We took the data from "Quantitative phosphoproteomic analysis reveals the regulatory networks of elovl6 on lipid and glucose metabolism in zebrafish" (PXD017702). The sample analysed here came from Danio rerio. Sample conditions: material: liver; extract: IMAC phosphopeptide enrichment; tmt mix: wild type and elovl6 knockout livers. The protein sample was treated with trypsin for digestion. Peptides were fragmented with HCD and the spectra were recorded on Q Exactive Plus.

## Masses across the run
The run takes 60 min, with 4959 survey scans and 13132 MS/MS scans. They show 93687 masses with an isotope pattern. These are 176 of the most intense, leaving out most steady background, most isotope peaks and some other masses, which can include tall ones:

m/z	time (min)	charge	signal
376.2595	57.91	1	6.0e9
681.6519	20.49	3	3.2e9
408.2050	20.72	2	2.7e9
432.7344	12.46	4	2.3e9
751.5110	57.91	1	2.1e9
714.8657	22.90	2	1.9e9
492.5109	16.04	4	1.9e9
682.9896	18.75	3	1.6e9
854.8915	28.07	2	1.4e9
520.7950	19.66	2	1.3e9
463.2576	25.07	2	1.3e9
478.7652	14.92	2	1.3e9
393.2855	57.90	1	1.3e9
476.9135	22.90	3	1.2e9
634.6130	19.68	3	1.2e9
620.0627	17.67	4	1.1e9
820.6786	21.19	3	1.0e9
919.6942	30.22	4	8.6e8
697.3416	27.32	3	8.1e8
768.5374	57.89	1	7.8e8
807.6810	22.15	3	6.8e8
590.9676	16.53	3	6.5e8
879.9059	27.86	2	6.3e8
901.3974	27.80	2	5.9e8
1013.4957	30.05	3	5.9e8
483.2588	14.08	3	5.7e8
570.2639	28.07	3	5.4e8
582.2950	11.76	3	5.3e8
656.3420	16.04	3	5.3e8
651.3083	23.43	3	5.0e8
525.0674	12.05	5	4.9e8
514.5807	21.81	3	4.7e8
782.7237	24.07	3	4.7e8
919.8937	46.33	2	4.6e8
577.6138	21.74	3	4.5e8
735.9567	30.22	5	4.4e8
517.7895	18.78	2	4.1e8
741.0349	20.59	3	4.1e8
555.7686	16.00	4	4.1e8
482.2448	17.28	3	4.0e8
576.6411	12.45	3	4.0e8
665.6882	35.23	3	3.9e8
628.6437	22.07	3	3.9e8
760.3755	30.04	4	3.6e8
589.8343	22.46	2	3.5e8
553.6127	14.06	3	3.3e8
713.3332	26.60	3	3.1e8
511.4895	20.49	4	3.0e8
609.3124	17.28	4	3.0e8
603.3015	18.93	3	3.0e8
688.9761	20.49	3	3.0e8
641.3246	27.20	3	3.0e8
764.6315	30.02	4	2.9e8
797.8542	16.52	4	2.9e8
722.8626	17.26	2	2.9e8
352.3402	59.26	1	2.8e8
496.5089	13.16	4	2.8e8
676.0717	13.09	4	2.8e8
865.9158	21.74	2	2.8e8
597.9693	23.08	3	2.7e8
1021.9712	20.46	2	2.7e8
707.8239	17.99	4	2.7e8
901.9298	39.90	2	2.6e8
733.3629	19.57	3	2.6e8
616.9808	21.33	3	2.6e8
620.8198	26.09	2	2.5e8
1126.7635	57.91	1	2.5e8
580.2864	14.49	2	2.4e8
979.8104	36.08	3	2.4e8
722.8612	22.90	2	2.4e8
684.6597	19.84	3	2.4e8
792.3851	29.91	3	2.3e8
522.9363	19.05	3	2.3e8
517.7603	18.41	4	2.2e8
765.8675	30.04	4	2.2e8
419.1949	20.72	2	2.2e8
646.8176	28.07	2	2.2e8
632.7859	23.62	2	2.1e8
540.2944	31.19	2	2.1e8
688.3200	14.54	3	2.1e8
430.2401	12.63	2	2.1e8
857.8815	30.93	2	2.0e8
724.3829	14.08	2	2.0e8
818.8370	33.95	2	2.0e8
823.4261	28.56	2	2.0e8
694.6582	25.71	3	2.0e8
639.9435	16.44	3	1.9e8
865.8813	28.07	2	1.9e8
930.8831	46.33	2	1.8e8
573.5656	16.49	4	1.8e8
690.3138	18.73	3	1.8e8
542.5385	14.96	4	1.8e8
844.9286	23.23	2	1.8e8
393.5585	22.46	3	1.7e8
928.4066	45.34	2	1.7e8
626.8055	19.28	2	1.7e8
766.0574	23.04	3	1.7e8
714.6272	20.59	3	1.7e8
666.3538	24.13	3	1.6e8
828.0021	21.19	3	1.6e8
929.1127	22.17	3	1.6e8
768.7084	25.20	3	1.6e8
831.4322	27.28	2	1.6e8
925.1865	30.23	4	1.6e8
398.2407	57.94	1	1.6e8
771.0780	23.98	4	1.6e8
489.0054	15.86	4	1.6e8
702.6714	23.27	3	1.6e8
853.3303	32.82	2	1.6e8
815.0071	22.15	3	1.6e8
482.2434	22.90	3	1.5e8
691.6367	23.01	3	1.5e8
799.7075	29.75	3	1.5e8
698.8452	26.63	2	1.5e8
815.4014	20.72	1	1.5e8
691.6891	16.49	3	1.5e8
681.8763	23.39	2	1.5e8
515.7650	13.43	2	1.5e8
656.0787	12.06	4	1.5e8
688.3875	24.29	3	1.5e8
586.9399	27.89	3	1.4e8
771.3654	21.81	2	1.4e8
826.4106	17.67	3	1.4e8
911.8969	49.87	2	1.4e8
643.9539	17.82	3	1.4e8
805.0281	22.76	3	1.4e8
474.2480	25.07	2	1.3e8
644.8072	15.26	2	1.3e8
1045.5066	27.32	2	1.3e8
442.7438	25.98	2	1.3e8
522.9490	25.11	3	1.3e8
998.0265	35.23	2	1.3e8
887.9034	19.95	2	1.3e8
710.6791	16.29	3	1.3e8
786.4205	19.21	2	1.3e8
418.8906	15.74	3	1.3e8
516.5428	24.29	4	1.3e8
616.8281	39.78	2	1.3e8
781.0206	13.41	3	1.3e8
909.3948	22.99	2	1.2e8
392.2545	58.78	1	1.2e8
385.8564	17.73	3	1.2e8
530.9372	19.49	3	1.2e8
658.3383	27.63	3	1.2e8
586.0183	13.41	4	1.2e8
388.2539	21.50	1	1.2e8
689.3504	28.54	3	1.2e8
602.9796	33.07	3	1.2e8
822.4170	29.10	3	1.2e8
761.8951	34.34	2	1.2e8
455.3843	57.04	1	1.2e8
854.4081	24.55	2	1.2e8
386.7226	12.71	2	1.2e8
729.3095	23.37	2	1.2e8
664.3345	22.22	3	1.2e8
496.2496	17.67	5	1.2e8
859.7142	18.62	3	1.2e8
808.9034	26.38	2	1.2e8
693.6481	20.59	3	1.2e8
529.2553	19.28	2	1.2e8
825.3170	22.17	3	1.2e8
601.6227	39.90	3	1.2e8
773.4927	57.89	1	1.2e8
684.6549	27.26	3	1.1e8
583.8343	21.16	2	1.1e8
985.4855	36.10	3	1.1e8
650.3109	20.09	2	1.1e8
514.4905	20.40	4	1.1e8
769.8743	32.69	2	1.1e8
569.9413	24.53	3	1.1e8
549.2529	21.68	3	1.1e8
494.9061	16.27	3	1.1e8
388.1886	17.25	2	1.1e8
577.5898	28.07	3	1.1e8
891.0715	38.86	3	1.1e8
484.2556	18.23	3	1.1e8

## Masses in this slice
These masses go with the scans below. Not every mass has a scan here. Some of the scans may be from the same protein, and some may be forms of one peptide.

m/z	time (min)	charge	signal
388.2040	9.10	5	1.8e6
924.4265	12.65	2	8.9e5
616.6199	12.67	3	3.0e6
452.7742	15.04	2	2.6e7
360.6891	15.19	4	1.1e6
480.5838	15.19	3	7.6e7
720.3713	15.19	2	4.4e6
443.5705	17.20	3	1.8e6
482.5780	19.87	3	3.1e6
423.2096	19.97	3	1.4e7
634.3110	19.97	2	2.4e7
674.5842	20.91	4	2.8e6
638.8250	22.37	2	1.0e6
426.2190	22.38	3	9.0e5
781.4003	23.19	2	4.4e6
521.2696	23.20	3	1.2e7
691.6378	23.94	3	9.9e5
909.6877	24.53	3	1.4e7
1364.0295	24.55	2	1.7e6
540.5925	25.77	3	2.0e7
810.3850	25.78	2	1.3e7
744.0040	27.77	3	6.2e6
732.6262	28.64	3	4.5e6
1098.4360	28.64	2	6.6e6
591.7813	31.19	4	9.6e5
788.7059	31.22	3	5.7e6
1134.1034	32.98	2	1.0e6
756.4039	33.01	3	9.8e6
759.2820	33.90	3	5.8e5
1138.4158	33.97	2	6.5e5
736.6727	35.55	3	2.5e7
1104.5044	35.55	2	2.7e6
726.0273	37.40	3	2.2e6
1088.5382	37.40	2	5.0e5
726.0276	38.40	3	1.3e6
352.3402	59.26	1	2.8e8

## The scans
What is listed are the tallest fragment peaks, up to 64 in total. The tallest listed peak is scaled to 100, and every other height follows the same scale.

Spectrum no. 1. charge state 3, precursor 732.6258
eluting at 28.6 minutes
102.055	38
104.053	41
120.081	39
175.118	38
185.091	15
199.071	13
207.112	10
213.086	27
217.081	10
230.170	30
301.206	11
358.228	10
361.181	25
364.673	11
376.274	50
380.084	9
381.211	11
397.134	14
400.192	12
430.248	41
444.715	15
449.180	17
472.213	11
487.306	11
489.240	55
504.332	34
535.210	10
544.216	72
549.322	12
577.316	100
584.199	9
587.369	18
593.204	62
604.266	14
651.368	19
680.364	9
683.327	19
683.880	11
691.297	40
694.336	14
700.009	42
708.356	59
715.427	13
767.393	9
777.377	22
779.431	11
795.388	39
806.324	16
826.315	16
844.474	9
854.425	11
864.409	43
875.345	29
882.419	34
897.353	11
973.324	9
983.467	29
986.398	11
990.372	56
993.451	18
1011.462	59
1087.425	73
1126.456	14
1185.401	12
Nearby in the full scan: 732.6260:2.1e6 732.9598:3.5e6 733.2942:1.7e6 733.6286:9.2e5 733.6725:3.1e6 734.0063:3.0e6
First choice: [+229.1629]-AEFMSSEPDS[+79.9663]DSDQGER 99%
From: Cytochrome P450 4V2 (cyp4v2b, A0JMN1)
Interpreted peaks: {"b3+": 577.316, "y10-H3PO4+": 1087.425, "y10-H3PO4++": 544.216, "y10++": 593.204, "b4+": 708.356, "b7+": 1011.462, "y9-H3PO4+": 990.372, "y4+": 489.240, "b6-H2O+": 864.409, "b2+": 430.248, "immonium M": 104.053, "y6+": 691.297, "b5+": 795.388, "immonium F": 120.081, "y1+": 175.118, "immonium E": 102.055, "b6+": 882.419, "whole tag": 230.170, "a7+": 983.467, "y8-H3PO4+": 875.345, "int(PD)": 213.086, "y3+": 361.181, "b5-H2O+": 777.377, "b7-H2O+": 993.451, "y7+": 806.324, "int(PD-CO)": 185.091, "y5+": 604.266, "int(SE-H2O)": 199.071, "y10+": 1185.401, "a3+": 549.322, "y4-NH3+": 472.213, "a6+": 854.425, "b1+": 301.206, "int(SE)": 217.081, "a4+": 680.364, "a5+": 767.393, "y8+": 973.324, "y10-H2O++": 584.199, "int(PDS[+79.9663])": 380.084}

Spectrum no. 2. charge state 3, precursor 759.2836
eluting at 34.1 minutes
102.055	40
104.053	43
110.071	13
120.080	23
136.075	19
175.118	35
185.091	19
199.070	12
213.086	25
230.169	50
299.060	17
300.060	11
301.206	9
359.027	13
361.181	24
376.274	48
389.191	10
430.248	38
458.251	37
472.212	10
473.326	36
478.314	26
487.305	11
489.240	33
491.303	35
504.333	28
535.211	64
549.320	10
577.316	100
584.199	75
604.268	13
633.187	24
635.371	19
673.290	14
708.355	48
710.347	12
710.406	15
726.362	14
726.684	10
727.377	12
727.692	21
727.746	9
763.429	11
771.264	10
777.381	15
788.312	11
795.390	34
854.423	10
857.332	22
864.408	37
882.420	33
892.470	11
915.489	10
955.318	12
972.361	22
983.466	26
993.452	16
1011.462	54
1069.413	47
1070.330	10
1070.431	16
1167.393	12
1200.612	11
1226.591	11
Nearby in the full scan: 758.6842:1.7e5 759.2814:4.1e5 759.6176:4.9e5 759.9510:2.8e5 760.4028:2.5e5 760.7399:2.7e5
Against scan 1, this peptide measures about 79.97 Da heavier. The peaks in common include scan 1's b4+, b5+, b6+, b7+, y1+, y3+, y4+ and y5+. Shifted by that mass, divided by the ion's charge: scan 1's y6+ to 771.264, y10++ to 633.187.
First choice: [+229.1629]-AEFMSSEPDS[+79.9663]DS[+79.9663]DQGER 99%
From: Cytochrome P450 4V2 (cyp4v2b, A0JMN1)
Interpreted peaks: {"b3+": 577.316, "y10-H3PO4++": 584.199, "b7+": 1011.462, "whole tag": 230.169, "b4+": 708.355, "immonium M": 104.053, "immonium E": 102.055, "b2+": 430.248, "b6-H2O+": 864.408, "y1+": 175.118, "b5+": 795.390, "b6+": 882.420, "y4+": 489.240, "a7+": 983.466, "int(PD)": 213.086, "y10++": 633.187, "y3+": 361.181, "immonium F": 120.080, "int(PD-CO)": 185.091, "b7-H2O+": 993.452, "b5-H2O+": 777.381, "y6-H3PO4+": 673.290, "y5+": 604.268, "y10-H3PO4+": 1167.393, "y8-H3PO4+": 955.318, "y7-H3PO4+": 788.312, "a6+": 854.423, "a3+": 549.320, "y9-H3PO4+": 1070.330, "y6+": 771.264, "y4-NH3+": 472.212, "b1+": 301.206}

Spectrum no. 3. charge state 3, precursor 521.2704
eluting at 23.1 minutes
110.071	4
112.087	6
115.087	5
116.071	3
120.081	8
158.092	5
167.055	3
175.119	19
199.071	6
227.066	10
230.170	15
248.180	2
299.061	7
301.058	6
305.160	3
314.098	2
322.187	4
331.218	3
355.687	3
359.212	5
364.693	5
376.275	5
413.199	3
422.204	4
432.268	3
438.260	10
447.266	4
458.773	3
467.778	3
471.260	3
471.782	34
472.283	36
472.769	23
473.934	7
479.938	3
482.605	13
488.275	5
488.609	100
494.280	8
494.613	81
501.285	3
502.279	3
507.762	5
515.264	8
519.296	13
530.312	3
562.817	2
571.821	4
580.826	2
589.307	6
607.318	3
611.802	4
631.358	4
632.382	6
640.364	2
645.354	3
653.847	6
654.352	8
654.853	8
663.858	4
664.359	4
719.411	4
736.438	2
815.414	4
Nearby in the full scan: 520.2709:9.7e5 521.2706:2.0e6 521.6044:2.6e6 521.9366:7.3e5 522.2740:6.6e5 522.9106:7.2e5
First choice: [+229.1629]-TTSLSRS[+79.9663]PTFR 90% / [+229.1629]-TTSLSRSPT[+79.9663]FR 5%
From: Pleckstrin homology domain-containing family M member 2 (plekhm2, B3DJE5)
Interpreted peaks, taking the likeliest candidate: {"precursor-H3PO4+++": 488.609, "b7-H3PO4++": 472.769, "y1+": 175.119, "whole tag": 230.170, "b3+": 519.296, "b6++": 438.260, "immonium F": 120.081, "precursor-H2O+++": 515.264, "b4+": 632.382, "immonium R-NH3": 112.087, "y5-H3PO4+": 589.307, "y1-NH3+": 158.092, "y2+": 322.187, "b9-H3PO4++": 571.821, "b5+": 719.411, "b9-H2O++": 611.802, "y4-H2O+": 502.279, "b1+": 331.218, "y2-NH3+": 305.160, "b10-H3PO4++": 645.354, "b2+": 432.268, "b3-H2O+": 501.285}

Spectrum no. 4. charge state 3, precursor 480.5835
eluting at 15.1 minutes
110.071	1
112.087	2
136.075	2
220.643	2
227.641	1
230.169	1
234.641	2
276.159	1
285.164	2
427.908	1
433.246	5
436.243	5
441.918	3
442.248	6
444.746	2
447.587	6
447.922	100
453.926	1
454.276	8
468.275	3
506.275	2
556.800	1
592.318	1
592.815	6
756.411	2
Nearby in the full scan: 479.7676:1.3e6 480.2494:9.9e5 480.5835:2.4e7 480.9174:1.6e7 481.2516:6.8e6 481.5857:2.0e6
First choice: [+229.1629]-THTYRPLS[+79.9663]R 95%
From: Uncharacterized protein sorbs2a isoform X1 (sorbs2a, A0AC58JH84)
Interpreted peaks: {"precursor-H3PO4+++": 447.922, "y4-H3PO4+": 454.276, "b5-NH3++": 436.243, "b2+": 468.275, "b5++": 444.746, "immonium Y": 136.075, "b3++": 285.164, "b2++": 234.641, "y8-H3PO4++": 506.275, "immonium R-NH3": 112.087, "b3-H2O++": 276.159, "whole tag": 230.169, "y4-H3PO4++": 227.641, "immonium H": 110.071}

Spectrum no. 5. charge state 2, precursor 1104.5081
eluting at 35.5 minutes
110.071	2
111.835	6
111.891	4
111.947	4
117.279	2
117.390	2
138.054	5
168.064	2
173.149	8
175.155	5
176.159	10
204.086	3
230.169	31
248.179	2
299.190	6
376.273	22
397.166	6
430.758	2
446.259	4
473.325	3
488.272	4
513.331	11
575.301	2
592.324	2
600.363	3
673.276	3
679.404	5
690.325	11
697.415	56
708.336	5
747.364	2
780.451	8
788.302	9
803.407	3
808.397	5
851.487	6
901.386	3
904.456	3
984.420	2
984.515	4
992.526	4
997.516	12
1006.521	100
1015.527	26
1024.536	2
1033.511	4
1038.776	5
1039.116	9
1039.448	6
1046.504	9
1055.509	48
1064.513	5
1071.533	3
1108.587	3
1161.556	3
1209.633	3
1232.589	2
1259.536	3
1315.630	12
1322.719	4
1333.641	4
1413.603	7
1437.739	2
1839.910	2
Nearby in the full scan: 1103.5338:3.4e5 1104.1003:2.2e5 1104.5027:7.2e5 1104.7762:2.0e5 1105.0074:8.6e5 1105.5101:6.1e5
First choice: [+229.1629]-S[+79.9663]FEDLTEQAT[+79.9663]PSHK[+229.1629] 99%
From: A disintegrin and metalloproteinase domain 17a (adam17a, Q6PFU9)
Interpreted peaks: {"y4+": 697.415, "precursor-H3PO4++": 1055.509, "whole tag": 230.169, "y1+": 376.273, "y2+": 513.331, "b4-H3PO4+": 690.325, "b4+": 788.302, "y5-H3PO4+": 780.451, "b10-H3PO4+": 1413.603, "y6-H3PO4+": 851.487, "b1+": 397.166, "y4-H2O+": 679.404, "y10-H3PO4+": 1322.719, "b2-H3PO4+": 446.259, "b8-H3PO4+": 1161.556, "b6-H3PO4+": 904.456, "y3+": 600.363, "b3+": 673.276, "b5-H3PO4+": 803.407, "y8-H3PO4+": 1108.587, "b5+": 901.386, "y9-H3PO4+": 1209.633, "b8+": 1259.536, "b3-H3PO4+": 575.301, "b6-H2O+": 984.420, "b9-H3PO4+": 1232.589, "immonium H": 110.071, "y11-H3PO4+": 1437.739}

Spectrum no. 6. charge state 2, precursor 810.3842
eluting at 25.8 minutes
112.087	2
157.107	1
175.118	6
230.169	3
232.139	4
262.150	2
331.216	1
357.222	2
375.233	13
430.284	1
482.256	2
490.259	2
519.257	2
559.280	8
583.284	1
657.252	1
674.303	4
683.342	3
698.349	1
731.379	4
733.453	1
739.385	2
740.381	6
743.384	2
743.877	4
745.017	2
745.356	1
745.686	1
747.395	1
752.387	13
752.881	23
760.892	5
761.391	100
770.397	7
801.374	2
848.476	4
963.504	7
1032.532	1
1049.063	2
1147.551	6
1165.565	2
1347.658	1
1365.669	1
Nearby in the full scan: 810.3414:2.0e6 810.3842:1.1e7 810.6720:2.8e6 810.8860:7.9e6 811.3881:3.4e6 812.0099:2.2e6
First choice: [+229.1629]-TVFRDDS[+79.9663]DLSR 98%
From: Calmodulin-regulated spectrin-associated protein 3 isoform X1 (camsap3, A0A8M9Q5K1)
Interpreted peaks: {"precursor-H3PO4++": 761.391, "y3+": 375.233, "y5-H3PO4+": 559.280, "b6+": 963.504, "b8-H3PO4+": 1147.551, "y1+": 175.118, "y6-H3PO4+": 674.303, "b5+": 848.476, "whole tag": 230.169, "y2+": 262.150, "immonium R-NH3": 112.087, "y3-H2O+": 357.222, "precursor-H2O++": 801.374, "b6++": 482.256, "y4+": 490.259, "b2+": 430.284, "b4+": 733.453, "y5+": 657.252, "b1+": 331.216, "b10-H3PO4+": 1347.658, "y1-H2O+": 157.107, "b7-H3PO4+": 1032.532}

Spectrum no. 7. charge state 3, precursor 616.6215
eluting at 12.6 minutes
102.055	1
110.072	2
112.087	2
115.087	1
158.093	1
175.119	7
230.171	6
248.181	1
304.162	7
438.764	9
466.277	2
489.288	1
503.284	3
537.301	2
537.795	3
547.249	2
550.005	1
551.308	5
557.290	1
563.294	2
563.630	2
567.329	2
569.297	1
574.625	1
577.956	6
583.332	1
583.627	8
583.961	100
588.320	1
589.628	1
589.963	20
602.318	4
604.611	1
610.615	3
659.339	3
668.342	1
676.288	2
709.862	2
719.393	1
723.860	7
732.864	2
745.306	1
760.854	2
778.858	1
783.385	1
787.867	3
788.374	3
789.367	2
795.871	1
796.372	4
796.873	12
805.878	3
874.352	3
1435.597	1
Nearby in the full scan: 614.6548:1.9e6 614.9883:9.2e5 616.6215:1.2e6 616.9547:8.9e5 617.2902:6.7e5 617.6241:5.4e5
First choice: [+229.1629]-SSK[+229.1629]DES[+79.9663]ENEER 85%
From: R3H domain-containing protein 2 isoform X1 (r3hdm2, A0AC58JWM1)
Interpreted peaks: {"precursor-H3PO4+++": 583.961, "b4++": 438.764, "y1+": 175.119, "b9-H3PO4++": 723.860, "y2+": 304.162, "whole tag": 230.171, "b7-H3PO4++": 602.318, "b10-H3PO4++": 788.374, "precursor-H2O+++": 610.615, "b5++": 503.284, "y7-H3PO4+": 874.352, "b8-H3PO4++": 659.339, "b6-H3PO4++": 537.795, "y4+": 547.249, "y5+": 676.288, "immonium R-NH3": 112.087, "y1-NH3+": 158.093, "immonium E": 102.055, "y6-H3PO4+": 745.306}

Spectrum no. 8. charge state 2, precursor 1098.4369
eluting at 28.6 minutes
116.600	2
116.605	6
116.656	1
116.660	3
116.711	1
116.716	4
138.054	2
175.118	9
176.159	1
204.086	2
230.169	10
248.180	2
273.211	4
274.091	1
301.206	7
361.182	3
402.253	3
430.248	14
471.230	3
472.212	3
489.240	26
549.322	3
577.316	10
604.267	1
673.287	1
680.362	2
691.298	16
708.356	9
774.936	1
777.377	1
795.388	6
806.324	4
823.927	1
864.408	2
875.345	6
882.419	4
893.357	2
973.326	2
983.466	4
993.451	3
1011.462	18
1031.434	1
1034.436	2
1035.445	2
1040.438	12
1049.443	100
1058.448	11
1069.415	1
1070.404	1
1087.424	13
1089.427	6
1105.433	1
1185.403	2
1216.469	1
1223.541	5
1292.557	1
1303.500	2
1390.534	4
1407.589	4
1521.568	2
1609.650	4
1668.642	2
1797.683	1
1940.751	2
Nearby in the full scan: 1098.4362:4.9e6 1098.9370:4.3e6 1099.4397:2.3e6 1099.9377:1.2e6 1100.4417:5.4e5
Same neutral mass as scan 1, at another charge and at about the same time. Shared peaks include scan 1's y1+, y3+, y4+, y5+, y6+, y7+, y8+ and y10+.
First choice: [+229.1629]-AEFMSSEPDS[+79.9663]DSDQGER 99%
From: Cytochrome P450 4V2 (cyp4v2b, A0JMN1)
Interpreted peaks: {"precursor-H3PO4++": 1049.443, "y4+": 489.240, "b7+": 1011.462, "y6+": 691.298, "b2+": 430.248, "y10-H3PO4+": 1087.424, "b3+": 577.316, "whole tag": 230.169, "y1+": 175.118, "b4+": 708.356, "b1+": 301.206, "y8-H3PO4+": 875.345, "b5+": 795.388, "precursor-H2O++": 1089.427, "b9+": 1223.541, "b6+": 882.419, "y7+": 806.324, "b11-H3PO4+": 1407.589, "a7+": 983.466, "b13-H3PO4+": 1609.650, "a1+": 273.211, "b10+": 1390.534, "b7-H2O+": 993.451, "a2+": 402.253, "y3+": 361.182, "y4-H2O+": 471.230, "y4-NH3+": 472.212, "a3+": 549.322, "y12-H3PO4+": 1303.500, "y10+": 1185.403, "y15-H3PO4+": 1668.642, "b6-H2O+": 864.408, "y14-H3PO4+": 1521.568, "y8+": 973.326, "a4+": 680.362, "y5+": 604.267, "y6-H2O+": 673.287, "y11-H3PO4+": 1216.469, "b10-H3PO4+": 1292.557, "b5-H2O+": 777.377, "y16-H3PO4+": 1797.683}

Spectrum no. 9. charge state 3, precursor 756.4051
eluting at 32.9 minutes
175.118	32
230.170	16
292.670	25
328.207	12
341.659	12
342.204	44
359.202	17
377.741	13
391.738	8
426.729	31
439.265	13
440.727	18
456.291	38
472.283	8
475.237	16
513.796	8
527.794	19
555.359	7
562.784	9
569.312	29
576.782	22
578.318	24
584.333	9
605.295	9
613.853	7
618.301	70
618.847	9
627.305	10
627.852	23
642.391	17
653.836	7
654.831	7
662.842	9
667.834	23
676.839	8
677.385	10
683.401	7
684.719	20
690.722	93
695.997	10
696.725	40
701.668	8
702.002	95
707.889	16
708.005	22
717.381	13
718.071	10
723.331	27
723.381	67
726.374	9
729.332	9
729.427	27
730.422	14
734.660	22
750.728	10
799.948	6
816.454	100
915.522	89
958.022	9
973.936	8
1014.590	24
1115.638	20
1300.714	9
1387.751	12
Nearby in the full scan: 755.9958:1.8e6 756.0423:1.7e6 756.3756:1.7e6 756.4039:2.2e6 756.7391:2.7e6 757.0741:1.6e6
First choice: [+229.1629]-RES[+79.9663]VVSGQTVVSSSVPIAR 99%
From: Uncharacterized protein sorbs2a isoform X1 (sorbs2a, A0AC58JH84)
Interpreted peaks: {"y8+": 816.454, "y9+": 915.522, "b9-H2O++": 618.301, "b4-H3PO4++": 342.204, "y4+": 456.291, "y1+": 175.118, "y7+": 729.427, "b3-H3PO4++": 292.670, "y10+": 1014.590, "b9-H3PO4++": 578.318, "b10-H3PO4++": 627.852, "b10-H2O++": 667.834, "b8++": 576.782, "y11+": 1115.638, "b8-H3PO4++": 527.794, "b5++": 440.727, "y6+": 642.391, "b6-H2O++": 475.237, "whole tag": 230.170, "y4-NH3+": 439.265, "b3++": 341.659, "y14+": 1387.751, "precursor-NH3+++": 750.728, "b11-H3PO4++": 677.385, "b9++": 627.305, "b3-H3PO4+": 584.333, "y13+": 1300.714, "b11++": 726.374, "b5-H3PO4++": 391.738, "b10++": 676.839, "y5+": 555.359, "b4-H3PO4+": 683.401}

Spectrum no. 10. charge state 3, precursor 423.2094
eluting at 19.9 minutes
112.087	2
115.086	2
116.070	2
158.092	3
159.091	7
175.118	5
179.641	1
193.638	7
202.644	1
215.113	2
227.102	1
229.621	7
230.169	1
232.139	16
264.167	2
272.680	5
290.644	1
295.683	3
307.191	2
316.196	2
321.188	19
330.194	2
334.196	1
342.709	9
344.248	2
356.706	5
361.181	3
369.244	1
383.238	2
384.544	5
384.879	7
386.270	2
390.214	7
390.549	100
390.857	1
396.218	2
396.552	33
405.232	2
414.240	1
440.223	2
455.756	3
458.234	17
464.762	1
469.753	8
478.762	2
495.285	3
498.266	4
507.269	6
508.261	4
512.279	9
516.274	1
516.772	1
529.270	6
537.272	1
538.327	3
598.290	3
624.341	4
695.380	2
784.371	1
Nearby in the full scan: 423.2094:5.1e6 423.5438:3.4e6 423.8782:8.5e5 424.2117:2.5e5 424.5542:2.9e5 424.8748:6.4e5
First choice: [+229.1629]-RWS[+79.9663]APEGR 99%
From: Ataxin-1a isoform X1 (atxn1a, A0AC58HYA7)
Interpreted peaks: {"precursor-H3PO4+++": 390.549, "b3-H3PO4++": 321.188, "y4+": 458.234, "y2+": 232.139, "b6-H3PO4++": 469.753, "immonium W": 159.091, "b1++": 193.638, "y4++": 229.621, "y5+": 529.270, "y1+": 175.118, "b4-H3PO4++": 356.706, "b7-H3PO4++": 498.266, "y6-H3PO4+": 598.290, "y1-NH3+": 158.092, "y3+": 361.181, "immonium R-NH3": 112.087, "b1+": 386.270, "b5-H3PO4++": 405.232, "y2-NH3+": 215.113, "y4-H2O+": 440.223, "int(PE)": 227.102, "y7-H3PO4+": 784.371, "whole tag": 230.169}

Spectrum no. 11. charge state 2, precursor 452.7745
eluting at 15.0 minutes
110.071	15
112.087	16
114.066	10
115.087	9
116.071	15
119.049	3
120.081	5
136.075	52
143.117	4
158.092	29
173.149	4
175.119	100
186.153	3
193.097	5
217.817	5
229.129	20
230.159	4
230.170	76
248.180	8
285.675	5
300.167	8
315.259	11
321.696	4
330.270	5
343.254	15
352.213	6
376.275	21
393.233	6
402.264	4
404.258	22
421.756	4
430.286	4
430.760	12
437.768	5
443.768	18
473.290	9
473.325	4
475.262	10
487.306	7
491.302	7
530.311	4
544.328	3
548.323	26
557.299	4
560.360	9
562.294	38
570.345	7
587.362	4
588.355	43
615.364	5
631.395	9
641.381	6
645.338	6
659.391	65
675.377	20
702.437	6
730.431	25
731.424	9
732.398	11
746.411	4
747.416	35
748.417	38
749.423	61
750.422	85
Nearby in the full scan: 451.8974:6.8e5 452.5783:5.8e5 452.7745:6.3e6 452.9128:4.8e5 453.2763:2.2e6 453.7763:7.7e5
First choice: [+229.1629]-LSGTAAR 98%
From: A disintegrin and metalloproteinase domain 17a (adam17a, Q6PFU9)
Interpreted peaks: {"y1+": 175.119, "whole tag": 230.170, "b5+": 659.391, "b4+": 588.355, "y6+": 562.294, "y1-NH3+": 158.092, "b6+": 730.431, "y2-NH3+": 229.129, "precursor-H2O++": 443.768, "immonium R-NH3": 112.087, "b1+": 343.254, "a1+": 315.259, "y5+": 475.262, "a5+": 631.395, "a4+": 560.360, "y3-NH3+": 300.167, "b4-H2O+": 570.345, "b3+": 487.306, "b5-H2O+": 641.381, "a6+": 702.437, "b2+": 430.286}

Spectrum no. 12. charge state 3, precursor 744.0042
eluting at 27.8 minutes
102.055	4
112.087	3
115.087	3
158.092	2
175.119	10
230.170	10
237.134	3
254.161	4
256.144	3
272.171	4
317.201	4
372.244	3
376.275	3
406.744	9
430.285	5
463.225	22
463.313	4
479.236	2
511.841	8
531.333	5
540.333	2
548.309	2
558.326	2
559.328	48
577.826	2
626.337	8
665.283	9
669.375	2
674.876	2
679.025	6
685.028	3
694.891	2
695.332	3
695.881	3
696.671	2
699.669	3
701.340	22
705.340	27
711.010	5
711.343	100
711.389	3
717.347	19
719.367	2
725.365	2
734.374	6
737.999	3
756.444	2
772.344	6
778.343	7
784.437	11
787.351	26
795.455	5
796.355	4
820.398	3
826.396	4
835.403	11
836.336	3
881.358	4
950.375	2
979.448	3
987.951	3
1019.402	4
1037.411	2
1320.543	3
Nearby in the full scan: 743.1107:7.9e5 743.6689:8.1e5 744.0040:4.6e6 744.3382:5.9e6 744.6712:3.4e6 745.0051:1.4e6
First choice: [+229.1629]-SLEPRPWSS[+79.9663]TDSDSSNR 75% / [+229.1629]-SLEPRPWS[+79.9663]STDSDSSNR 20%
From: R3H domain-containing protein 2 isoform X1 (r3hdm2, A0AC58JWM1)
Interpreted peaks, taking the likeliest candidate: {"precursor-H3PO4+++": 711.343, "b3+": 559.328, "y14-H3PO4++": 787.351, "y4+": 463.225, "b13-H3PO4++": 835.403, "whole tag": 230.170, "y1+": 175.119, "b5++": 406.744, "y6+": 665.283, "b9-H3PO4++": 626.337, "b11-H3PO4++": 734.374, "a3+": 531.333, "b5-NH3+": 795.455, "b2+": 430.285, "immonium E": 102.055, "y8+": 881.358, "int(PR)": 254.161, "b1+": 317.201, "immonium R-NH3": 112.087, "y12-H3PO4+": 1320.543, "y14++": 836.336, "b16-H3PO4++": 979.448, "precursor-H2O+++": 737.999, "b7++": 548.309, "y10-H3PO4+": 1037.411, "y1-NH3+": 158.092, "y9-H3PO4+": 950.375}

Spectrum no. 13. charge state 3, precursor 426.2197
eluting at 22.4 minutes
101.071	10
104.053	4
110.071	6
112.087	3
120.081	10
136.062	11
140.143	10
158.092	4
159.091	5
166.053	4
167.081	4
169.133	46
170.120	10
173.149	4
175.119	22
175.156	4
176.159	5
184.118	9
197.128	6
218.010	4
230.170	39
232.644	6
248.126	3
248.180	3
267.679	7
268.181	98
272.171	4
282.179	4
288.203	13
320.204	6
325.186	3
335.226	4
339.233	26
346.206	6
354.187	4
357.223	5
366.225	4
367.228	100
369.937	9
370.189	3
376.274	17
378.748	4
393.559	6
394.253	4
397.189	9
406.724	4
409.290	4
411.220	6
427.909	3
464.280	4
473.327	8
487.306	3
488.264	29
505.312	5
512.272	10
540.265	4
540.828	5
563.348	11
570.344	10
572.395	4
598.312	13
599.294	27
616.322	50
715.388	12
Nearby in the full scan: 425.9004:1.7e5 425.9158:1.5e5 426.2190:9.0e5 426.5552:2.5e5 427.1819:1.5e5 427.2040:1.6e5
First choice: [+229.1629]-HPVQMS[+79.9663]IR 99%
From: Cnksr family member 3 (cnksr3, A8WG10)
Interpreted peaks: {"b1+": 367.228, "y5-H3PO4+": 616.322, "int(PV-CO)": 169.133, "whole tag": 230.170, "y4-H3PO4+": 488.264, "a1+": 339.233, "y1+": 175.119, "y2+": 288.203, "y6-H3PO4+": 715.388, "b3+": 563.348, "immonium Q": 101.071, "b1++": 184.118, "precursor-H3PO4+++": 393.559, "b4++": 346.206, "b2++": 232.644, "int(PV)": 197.128, "immonium H": 110.071, "y3-H3PO4+": 357.223, "b2+": 464.280, "b3++": 282.179, "y1-NH3+": 158.092, "immonium M": 104.053, "y7-H3PO4++": 406.724, "int(PVQ)": 325.186, "immonium R-NH3": 112.087}

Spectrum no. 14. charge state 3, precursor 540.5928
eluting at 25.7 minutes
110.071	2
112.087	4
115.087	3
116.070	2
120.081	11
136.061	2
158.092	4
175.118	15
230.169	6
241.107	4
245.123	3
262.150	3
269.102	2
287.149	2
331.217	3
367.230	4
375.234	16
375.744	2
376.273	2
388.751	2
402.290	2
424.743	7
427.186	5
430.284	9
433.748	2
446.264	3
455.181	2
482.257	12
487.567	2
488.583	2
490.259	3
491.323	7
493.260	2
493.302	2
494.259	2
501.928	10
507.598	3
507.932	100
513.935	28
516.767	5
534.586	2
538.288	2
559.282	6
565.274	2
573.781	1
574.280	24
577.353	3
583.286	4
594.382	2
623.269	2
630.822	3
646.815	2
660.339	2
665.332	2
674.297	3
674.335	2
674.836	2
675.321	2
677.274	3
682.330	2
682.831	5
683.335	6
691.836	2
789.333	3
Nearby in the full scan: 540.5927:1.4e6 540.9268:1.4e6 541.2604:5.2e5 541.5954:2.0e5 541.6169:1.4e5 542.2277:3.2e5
The same neutral mass as scan 6, at another charge and at about the same time. Shared peaks include scan 6's b1+, b2+, b6++, y1+, y2+, y3+ and y4+.
First choice: [+229.1629]-TVFRDDS[+79.9663]DLSR 99%
From: Calmodulin-regulated spectrin-associated protein 3 isoform X1 (camsap3, A0A8M9Q5K1)
Interpreted peaks: {"precursor-H3PO4+++": 507.932, "b8-H3PO4++": 574.280, "y3+": 375.234, "y1+": 175.118, "b6++": 482.257, "immonium F": 120.081, "b2+": 430.284, "b5++": 424.743, "whole tag": 230.169, "y5-H3PO4+": 559.282, "b7-H3PO4++": 516.767, "y1-NH3+": 158.092, "immonium R-NH3": 112.087, "b4++": 367.230, "y2+": 262.150, "b1+": 331.217, "y7-H3PO4+": 789.333, "b3+": 577.353, "y4+": 490.259, "b9-H3PO4++": 630.822, "y2-NH3+": 245.123, "precursor-H2O+++": 534.586, "b10-H3PO4++ iso1": 674.836, "b8++": 623.269, "b10-H3PO4++": 674.335, "a2+": 402.290}

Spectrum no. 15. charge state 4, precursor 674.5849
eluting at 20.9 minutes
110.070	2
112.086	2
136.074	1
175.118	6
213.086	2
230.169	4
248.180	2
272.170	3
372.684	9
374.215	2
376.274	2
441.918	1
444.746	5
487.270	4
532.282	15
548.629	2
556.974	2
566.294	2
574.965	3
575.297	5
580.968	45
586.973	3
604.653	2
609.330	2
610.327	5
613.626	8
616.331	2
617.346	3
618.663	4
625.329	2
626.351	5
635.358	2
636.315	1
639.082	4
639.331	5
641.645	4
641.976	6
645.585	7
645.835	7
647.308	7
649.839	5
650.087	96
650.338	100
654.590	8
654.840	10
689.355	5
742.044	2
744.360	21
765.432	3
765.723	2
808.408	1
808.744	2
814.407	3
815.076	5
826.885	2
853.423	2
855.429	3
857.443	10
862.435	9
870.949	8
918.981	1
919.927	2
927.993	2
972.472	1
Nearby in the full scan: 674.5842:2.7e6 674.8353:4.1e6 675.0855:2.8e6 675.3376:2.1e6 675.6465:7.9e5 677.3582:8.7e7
First choice: [+229.1629]-THTYRPLS[+79.9663]RNTSDIPDSAAQR 45% / [+229.1629]-THTYRPLSRNTS[+79.9663]DIPDSAAQR 25% / [+229.1629]-THTYRPLSRNT[+79.9663]SDIPDSAAQR 15%
From: Uncharacterized protein sorbs2a isoform X1 (sorbs2a, A0AC58JH84)
Interpreted peaks, taking the likeliest candidate: {"precursor-H3PO4++++ iso1": 650.338, "precursor-H3PO4++++": 650.087, "y7+": 744.360, "y5+": 532.282, "y8+": 857.443, "y7++": 372.684, "b13+++": 613.626, "b13-H3PO4++": 870.949, "y6+": 647.308, "y1+": 175.118, "b5++": 444.746, "whole tag": 230.169, "y16-H3PO4++": 855.429, "immonium H": 110.070, "int(PD)": 213.086, "b12-H2O++": 853.423, "y3+": 374.215, "immonium R-NH3": 112.086, "y9+": 972.472, "immonium Y": 136.074}

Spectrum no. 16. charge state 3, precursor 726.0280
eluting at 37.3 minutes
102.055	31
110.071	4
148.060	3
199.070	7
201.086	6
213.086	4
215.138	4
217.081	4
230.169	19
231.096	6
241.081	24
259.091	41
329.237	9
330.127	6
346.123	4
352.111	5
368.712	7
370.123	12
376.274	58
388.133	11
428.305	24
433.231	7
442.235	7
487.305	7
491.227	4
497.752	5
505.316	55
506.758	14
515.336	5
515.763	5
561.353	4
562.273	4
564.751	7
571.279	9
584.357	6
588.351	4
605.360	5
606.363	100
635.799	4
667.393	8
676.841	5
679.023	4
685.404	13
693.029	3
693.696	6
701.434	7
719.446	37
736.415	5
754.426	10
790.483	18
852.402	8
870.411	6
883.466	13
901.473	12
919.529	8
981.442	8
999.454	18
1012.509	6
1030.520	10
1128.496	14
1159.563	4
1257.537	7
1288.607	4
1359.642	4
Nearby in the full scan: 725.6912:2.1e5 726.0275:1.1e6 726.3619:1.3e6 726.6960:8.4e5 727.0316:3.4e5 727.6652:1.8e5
First choice: [+229.1629]-VVSS[+79.9663]TSEEEEALTEK[+229.1629] 85% / [+229.1629]-VVSST[+79.9663]SEEEEALTEK[+229.1629] 5%
From: Oxidation resistance protein 1 (oxr1a, A0A8M9PD70)
Interpreted peaks, taking the likeliest candidate: {"y3+": 606.363, "y1+": 376.274, "y2+": 505.316, "int(EE)": 259.091, "y4+": 719.446, "immonium E": 102.055, "int(EE-H2O)": 241.081, "b2+": 428.305, "whole tag": 230.169, "y5+": 790.483, "b7+": 999.454, "b8+": 1128.496, "b5-H3PO4+": 685.404, "int(EEE-H2O)": 370.123, "b7-H3PO4+": 901.473, "int(EEE)": 388.133, "b8-H3PO4+": 1030.520, "b1+": 329.237, "b6-H2O+": 852.402, "b7-H2O+": 981.442, "y6+": 919.529, "int(SE-H2O)": 199.070, "y4-H2O+": 701.434, "y2-H2O+": 487.305, "b9+": 1257.537, "int(EA)": 201.086, "b6+": 870.411, "int(TE)": 231.096, "b4-H3PO4+": 584.357, "int(EEA)": 330.127, "b3+": 515.336, "b10-H3PO4+": 1288.607, "y3-H2O+": 588.351, "int(LT)": 215.138, "int(SE)": 217.081, "int(TE-H2O)": 213.086, "int(SEE)": 346.123, "b9-H3PO4+": 1159.563, "b11-H3PO4+": 1359.642}

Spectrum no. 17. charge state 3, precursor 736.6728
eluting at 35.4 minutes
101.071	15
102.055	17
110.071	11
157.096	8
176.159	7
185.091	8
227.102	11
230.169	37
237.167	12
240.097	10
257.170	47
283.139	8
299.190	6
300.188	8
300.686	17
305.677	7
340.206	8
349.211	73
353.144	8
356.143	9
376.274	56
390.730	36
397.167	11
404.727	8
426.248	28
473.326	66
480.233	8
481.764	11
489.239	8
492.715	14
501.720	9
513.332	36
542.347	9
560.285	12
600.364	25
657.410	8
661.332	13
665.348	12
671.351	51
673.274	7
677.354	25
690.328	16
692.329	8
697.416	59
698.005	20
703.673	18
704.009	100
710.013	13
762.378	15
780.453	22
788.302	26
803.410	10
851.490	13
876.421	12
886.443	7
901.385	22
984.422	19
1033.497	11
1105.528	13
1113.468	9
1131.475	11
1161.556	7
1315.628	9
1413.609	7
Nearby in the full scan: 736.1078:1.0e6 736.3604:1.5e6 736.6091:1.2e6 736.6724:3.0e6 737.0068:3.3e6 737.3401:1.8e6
Same neutral mass as scan 5, at another charge and at about the same time. Recurring here: scan 5's b1+, b3+, b4+, b5+, y1+, y2+, y3+ and y4+.
First choice: [+229.1629]-S[+79.9663]FEDLTEQAT[+79.9663]PSHK[+229.1629] 99%
From: A disintegrin and metalloproteinase domain 17a (adam17a, Q6PFU9)
Interpreted peaks: {"precursor-H3PO4+++": 704.009, "y4++": 349.211, "y4+": 697.416, "y1+": 376.274, "y2++": 257.170, "whole tag": 230.169, "y5-H3PO4++": 390.730, "y2+": 513.332, "y6-H3PO4++": 426.248, "b4+": 788.302, "y3+": 600.364, "y5-H3PO4+": 780.453, "b5+": 901.385, "b6-H2O+": 984.422, "y3++": 300.686, "immonium E": 102.055, "b4-H3PO4+": 690.328, "immonium Q": 101.071, "y6-H3PO4+": 851.490, "b7+": 1131.475, "b1+": 397.167, "b7-H3PO4+": 1033.497, "immonium H": 110.071, "b5-H3PO4+": 803.410, "b7-H2O+": 1113.468, "int(PS-CO)": 157.096, "int(PS)": 185.091, "y4-H2O++": 340.206, "b8-H3PO4+": 1161.556, "b10-H3PO4+": 1413.609, "b3+": 673.274}

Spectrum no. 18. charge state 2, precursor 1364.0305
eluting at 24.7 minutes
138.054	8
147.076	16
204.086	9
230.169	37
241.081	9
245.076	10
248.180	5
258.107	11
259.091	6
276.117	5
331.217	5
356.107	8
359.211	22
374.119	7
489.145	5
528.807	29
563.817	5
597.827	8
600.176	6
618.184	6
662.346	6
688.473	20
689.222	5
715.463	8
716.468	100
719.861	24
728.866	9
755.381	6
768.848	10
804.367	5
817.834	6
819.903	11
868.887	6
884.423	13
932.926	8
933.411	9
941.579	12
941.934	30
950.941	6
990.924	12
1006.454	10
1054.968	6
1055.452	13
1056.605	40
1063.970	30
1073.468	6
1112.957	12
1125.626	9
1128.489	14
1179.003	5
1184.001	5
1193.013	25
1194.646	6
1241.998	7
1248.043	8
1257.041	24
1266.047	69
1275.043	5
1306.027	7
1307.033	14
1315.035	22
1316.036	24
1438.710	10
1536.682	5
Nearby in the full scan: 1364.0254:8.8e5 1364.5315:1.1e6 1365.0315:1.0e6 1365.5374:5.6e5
First choice: [+229.1629]-EK[+229.1629]PQDS[+79.9663]S[+79.9663]EDAEEDEDEEQ 99%
From: High mobility group AT-hook 1b (hmga1b, Q08BD1)
Interpreted peaks: {"b2+": 716.468, "b5+": 1056.605, "whole tag": 230.169, "precursor-H3PO4++": 1315.035, "b1+": 359.211, "a2+": 688.473, "y1+": 147.076, "b14-H3PO4++": 1055.452, "b4+": 941.579, "b15-H3PO4++": 1112.957, "b13-H3PO4++": 990.924, "y2-H2O+": 258.107, "b9-H3PO4++": 768.848, "b12-H3PO4++": 933.411, "b6-H3PO4+": 1125.626, "int(EED-H2O)": 356.107, "b17-H3PO4++": 1241.998, "int(EED)": 374.119, "b9++": 817.834, "b11-H3PO4++": 868.887, "y2-NH3+": 259.091, "a1+": 331.217, "b10-H3PO4++": 804.367, "int(EDED)": 489.145, "y2+": 276.117, "b9-H3PO4+": 1536.682}

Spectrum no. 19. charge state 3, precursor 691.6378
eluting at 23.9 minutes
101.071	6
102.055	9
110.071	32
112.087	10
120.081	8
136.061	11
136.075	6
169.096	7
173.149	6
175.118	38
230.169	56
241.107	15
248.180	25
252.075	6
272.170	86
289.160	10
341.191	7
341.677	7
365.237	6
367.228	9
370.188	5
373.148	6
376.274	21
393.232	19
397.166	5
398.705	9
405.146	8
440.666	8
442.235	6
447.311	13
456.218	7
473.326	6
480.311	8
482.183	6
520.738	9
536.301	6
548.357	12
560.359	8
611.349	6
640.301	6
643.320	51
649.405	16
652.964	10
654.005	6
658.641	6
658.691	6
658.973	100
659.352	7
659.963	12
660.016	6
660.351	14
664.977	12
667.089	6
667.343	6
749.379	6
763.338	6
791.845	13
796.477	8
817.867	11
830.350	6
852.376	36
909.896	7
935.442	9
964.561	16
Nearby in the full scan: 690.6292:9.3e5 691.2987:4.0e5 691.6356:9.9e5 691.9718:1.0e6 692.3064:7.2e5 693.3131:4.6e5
First choice: [+229.1629]-YPMQADEDRPSDS[+79.9663]PR 90%
From: Uncharacterized protein isoform X1 (wu:fb93h01, A0A8M2B9X5)
Interpreted peaks: {"precursor-H3PO4+++": 658.973, "y2+": 272.170, "whole tag": 230.169, "y1+": 175.118, "b13-H3PO4++": 852.376, "b1+": 393.232, "y14-H3PO4++": 791.845, "b12++": 817.867, "immonium R-NH3": 112.087, "y9-H3PO4++": 520.738, "immonium E": 102.055, "b6+": 935.442, "y7-H3PO4++": 398.705, "y4-H3PO4+": 456.218, "y3-H3PO4+": 341.191, "immonium Y": 136.075, "y6-H3PO4+": 640.301, "immonium Q": 101.071, "a1+": 365.237, "b4+": 749.379}

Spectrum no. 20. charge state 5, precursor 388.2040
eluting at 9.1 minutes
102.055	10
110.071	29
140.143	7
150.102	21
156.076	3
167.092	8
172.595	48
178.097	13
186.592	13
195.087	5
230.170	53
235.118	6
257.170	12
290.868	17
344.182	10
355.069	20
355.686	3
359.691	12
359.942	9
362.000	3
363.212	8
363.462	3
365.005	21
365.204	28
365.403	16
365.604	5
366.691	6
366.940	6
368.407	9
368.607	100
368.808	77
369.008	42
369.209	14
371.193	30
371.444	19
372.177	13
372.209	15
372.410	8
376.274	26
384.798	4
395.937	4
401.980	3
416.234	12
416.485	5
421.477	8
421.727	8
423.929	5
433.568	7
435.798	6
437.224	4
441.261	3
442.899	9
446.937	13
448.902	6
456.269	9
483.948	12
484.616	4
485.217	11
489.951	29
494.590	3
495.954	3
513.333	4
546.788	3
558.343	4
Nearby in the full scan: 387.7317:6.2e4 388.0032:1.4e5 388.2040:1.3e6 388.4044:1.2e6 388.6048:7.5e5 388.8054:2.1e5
First choice: none found

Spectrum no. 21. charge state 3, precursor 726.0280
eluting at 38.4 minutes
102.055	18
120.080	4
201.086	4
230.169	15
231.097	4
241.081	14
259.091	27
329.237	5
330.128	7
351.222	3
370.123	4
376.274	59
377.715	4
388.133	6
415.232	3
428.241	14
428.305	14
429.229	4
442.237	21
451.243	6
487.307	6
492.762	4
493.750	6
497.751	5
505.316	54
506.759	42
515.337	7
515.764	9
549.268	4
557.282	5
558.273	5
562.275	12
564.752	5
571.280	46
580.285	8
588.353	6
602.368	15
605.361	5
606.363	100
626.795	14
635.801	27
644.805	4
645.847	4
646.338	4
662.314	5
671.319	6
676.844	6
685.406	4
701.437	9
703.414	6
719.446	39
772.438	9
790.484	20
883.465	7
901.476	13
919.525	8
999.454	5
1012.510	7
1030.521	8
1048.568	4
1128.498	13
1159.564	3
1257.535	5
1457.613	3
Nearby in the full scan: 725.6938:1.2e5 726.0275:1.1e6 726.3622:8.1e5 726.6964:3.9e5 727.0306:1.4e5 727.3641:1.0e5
Same precursor as scan 16. A modification may sit on another residue here, which would move the fragments between the two sites. Shared peaks include that scan's b8+, b9+, y1+, y2+, y3+, y4+, y5+ and y6+.
First choice: [+229.1629]-VVSSTS[+79.9663]EEEEALTEK[+229.1629] 95%
From: Oxidation resistance protein 1 (oxr1a, A0A8M9PD70)
Interpreted peaks: {"y3+": 606.363, "y1+": 376.274, "y2+": 505.316, "y4+": 719.446, "int(EE)": 259.091, "y5+": 790.484, "immonium E": 102.055, "whole tag": 230.169, "b4+": 602.368, "int(EE-H2O)": 241.081, "b2+": 428.305, "b8+": 1128.498, "b7-H3PO4+": 901.476, "b6-H3PO4+": 772.438, "y4-H2O+": 701.437, "b8-H3PO4+": 1030.521, "y6+": 919.525, "b3+": 515.337, "int(EEA)": 330.128, "b5+": 703.414, "y3-H2O+": 588.353, "y2-H2O+": 487.307, "int(EEE)": 388.133, "b1+": 329.237, "b9+": 1257.535, "b7+": 999.454, "int(TE)": 231.097, "int(EA)": 201.086, "b5-H2O+": 685.406, "int(EEE-H2O)": 370.123, "y7+": 1048.568, "b11+": 1457.613, "y4-H2O++": 351.222, "b9-H3PO4+": 1159.564}

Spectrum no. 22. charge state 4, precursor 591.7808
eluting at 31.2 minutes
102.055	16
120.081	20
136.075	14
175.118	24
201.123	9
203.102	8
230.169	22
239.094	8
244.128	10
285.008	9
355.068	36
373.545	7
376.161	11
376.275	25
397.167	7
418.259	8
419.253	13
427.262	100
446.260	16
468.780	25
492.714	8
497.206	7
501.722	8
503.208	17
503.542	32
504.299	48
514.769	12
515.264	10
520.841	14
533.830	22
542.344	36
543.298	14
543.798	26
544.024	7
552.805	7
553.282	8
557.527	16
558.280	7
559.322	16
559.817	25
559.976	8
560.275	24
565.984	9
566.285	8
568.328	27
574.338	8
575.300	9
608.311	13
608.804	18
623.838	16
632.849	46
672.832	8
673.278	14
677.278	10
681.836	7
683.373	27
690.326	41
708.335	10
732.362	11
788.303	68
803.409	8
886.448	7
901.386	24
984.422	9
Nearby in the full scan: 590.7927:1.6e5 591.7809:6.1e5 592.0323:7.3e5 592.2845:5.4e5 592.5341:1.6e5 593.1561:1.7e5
Compared with scan 5, the neutral mass is about 156.09 Da heavier. Shared peaks include scan 5's b1+, b3+, b4+ and b5+.
First choice: [+229.1629]-S[+79.9663]FEDLTEQAT[+79.9663]PSHK[+229.1629]R 90% / [+229.1629]-S[+79.9663]FEDLTEQATPS[+79.9663]HK[+229.1629]R 10%
From: A disintegrin and metalloproteinase domain 17a (adam17a, Q6PFU9)
Interpreted peaks, taking the likeliest candidate: {"y5++": 427.262, "b4+": 788.303, "y7-H3PO4++": 504.299, "y9-H3PO4++": 632.849, "b4-H3PO4+": 690.326, "y10-H3PO4++": 683.373, "y8-H3PO4++": 568.328, "y6-H3PO4++": 468.780, "y1+": 175.118, "b5+": 901.386, "whole tag": 230.169, "immonium F": 120.081, "y8-NH3++": 608.804, "b2-H3PO4+": 446.260, "immonium E": 102.055, "b3+": 673.278, "y8-H2O++": 608.311, "y10++": 732.362, "b6-H2O+": 984.422, "b3-H3PO4+": 575.300, "y9-H2O++": 672.832, "y7++": 553.282, "y5-H2O++": 418.259, "b5-H3PO4+": 803.409, "b1+": 397.167, "y9++": 681.836}

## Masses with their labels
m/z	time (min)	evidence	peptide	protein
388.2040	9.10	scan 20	no label	-
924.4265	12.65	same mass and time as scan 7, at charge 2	[+229.1629]-SSK[+229.1629]DES[+79.9663]ENEER	r3hdm2
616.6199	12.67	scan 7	[+229.1629]-SSK[+229.1629]DES[+79.9663]ENEER	r3hdm2
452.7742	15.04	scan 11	[+229.1629]-LSGTAAR	adam17a
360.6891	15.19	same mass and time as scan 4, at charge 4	[+229.1629]-THTYRPLS[+79.9663]R	sorbs2a
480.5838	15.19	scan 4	[+229.1629]-THTYRPLS[+79.9663]R	sorbs2a
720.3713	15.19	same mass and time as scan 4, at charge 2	[+229.1629]-THTYRPLS[+79.9663]R	sorbs2a
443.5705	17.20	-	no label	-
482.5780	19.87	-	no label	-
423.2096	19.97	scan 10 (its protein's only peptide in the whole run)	[+229.1629]-RWS[+79.9663]APEGR	atxn1a (rests on one peptide)
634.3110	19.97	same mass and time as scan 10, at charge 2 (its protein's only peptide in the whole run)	[+229.1629]-RWS[+79.9663]APEGR	atxn1a (rests on one peptide)
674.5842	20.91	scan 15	[+229.1629]-THTYRPLS[+79.9663]RNTSDIPDSAAQR (site uncertain)	sorbs2a
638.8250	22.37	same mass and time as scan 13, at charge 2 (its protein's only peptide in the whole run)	[+229.1629]-HPVQMS[+79.9663]IR	cnksr3 (rests on one peptide)
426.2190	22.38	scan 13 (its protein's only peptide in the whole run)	[+229.1629]-HPVQMS[+79.9663]IR	cnksr3 (rests on one peptide)
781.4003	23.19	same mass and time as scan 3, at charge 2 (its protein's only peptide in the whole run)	[+229.1629]-TTSLSRS[+79.9663]PTFR (site uncertain)	plekhm2 (rests on one peptide)
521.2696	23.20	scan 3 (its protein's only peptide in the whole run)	[+229.1629]-TTSLSRS[+79.9663]PTFR (site uncertain)	plekhm2 (rests on one peptide)
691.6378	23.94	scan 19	[+229.1629]-YPMQADEDRPSDS[+79.9663]PR	wu:fb93h01
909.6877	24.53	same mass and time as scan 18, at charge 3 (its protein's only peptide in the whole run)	[+229.1629]-EK[+229.1629]PQDS[+79.9663]S[+79.9663]EDAEEDEDEEQ	hmga1b (rests on one peptide)
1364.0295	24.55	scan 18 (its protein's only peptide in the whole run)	[+229.1629]-EK[+229.1629]PQDS[+79.9663]S[+79.9663]EDAEEDEDEEQ	hmga1b (rests on one peptide)
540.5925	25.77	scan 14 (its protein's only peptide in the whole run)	[+229.1629]-TVFRDDS[+79.9663]DLSR	camsap3 (rests on one peptide)
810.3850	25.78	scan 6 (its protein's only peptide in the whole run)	[+229.1629]-TVFRDDS[+79.9663]DLSR	camsap3 (rests on one peptide)
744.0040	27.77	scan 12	[+229.1629]-SLEPRPWSS[+79.9663]TDSDSSNR (site uncertain)	r3hdm2
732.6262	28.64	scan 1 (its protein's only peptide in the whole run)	[+229.1629]-AEFMSSEPDS[+79.9663]DSDQGER	cyp4v2b (rests on one peptide)
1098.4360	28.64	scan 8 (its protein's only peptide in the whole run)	[+229.1629]-AEFMSSEPDS[+79.9663]DSDQGER	cyp4v2b (rests on one peptide)
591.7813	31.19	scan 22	[+229.1629]-S[+79.9663]FEDLTEQAT[+79.9663]PSHK[+229.1629]R (site uncertain)	adam17a
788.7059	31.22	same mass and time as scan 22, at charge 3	[+229.1629]-S[+79.9663]FEDLTEQAT[+79.9663]PSHK[+229.1629]R (site uncertain)	adam17a
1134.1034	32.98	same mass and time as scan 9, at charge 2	[+229.1629]-RES[+79.9663]VVSGQTVVSSSVPIAR	sorbs2a
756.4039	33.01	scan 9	[+229.1629]-RES[+79.9663]VVSGQTVVSSSVPIAR	sorbs2a
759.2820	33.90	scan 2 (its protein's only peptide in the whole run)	[+229.1629]-AEFMSSEPDS[+79.9663]DS[+79.9663]DQGER	cyp4v2b (rests on one peptide)
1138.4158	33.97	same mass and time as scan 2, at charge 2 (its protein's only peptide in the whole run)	[+229.1629]-AEFMSSEPDS[+79.9663]DS[+79.9663]DQGER	cyp4v2b (rests on one peptide)
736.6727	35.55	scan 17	[+229.1629]-S[+79.9663]FEDLTEQAT[+79.9663]PSHK[+229.1629]	adam17a
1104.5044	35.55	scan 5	[+229.1629]-S[+79.9663]FEDLTEQAT[+79.9663]PSHK[+229.1629]	adam17a
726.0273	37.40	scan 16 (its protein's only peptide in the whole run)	[+229.1629]-VVSS[+79.9663]TSEEEEALTEK[+229.1629] (site uncertain)	oxr1a (rests on one peptide)
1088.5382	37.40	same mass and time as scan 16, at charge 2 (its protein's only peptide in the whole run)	[+229.1629]-VVSS[+79.9663]TSEEEEALTEK[+229.1629] (site uncertain)	oxr1a (rests on one peptide)
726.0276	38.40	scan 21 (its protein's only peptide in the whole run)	[+229.1629]-VVSSTS[+79.9663]EEEEALTEK[+229.1629]	oxr1a (rests on one peptide)
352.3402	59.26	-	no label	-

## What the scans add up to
- Scans 4, 9 and 15: 3 peptides of Uncharacterized protein sorbs2a isoform X1 (sorbs2a, A0AC58JH84). These scans cover residues 458-476 and 562-582 of its 2130 residues.
- Scans 5, 11, 17 and 22: 3 peptides of A disintegrin and metalloproteinase domain 17a (adam17a, Q6PFU9). These scans cover residues 806-827 of its 842 residues.
- Scans 7 and 12: 2 peptides of R3H domain-containing protein 2 isoform X1 (r3hdm2, A0AC58JWM1). These scans cover residues 116-126 and 353-369 of its 1052 residues.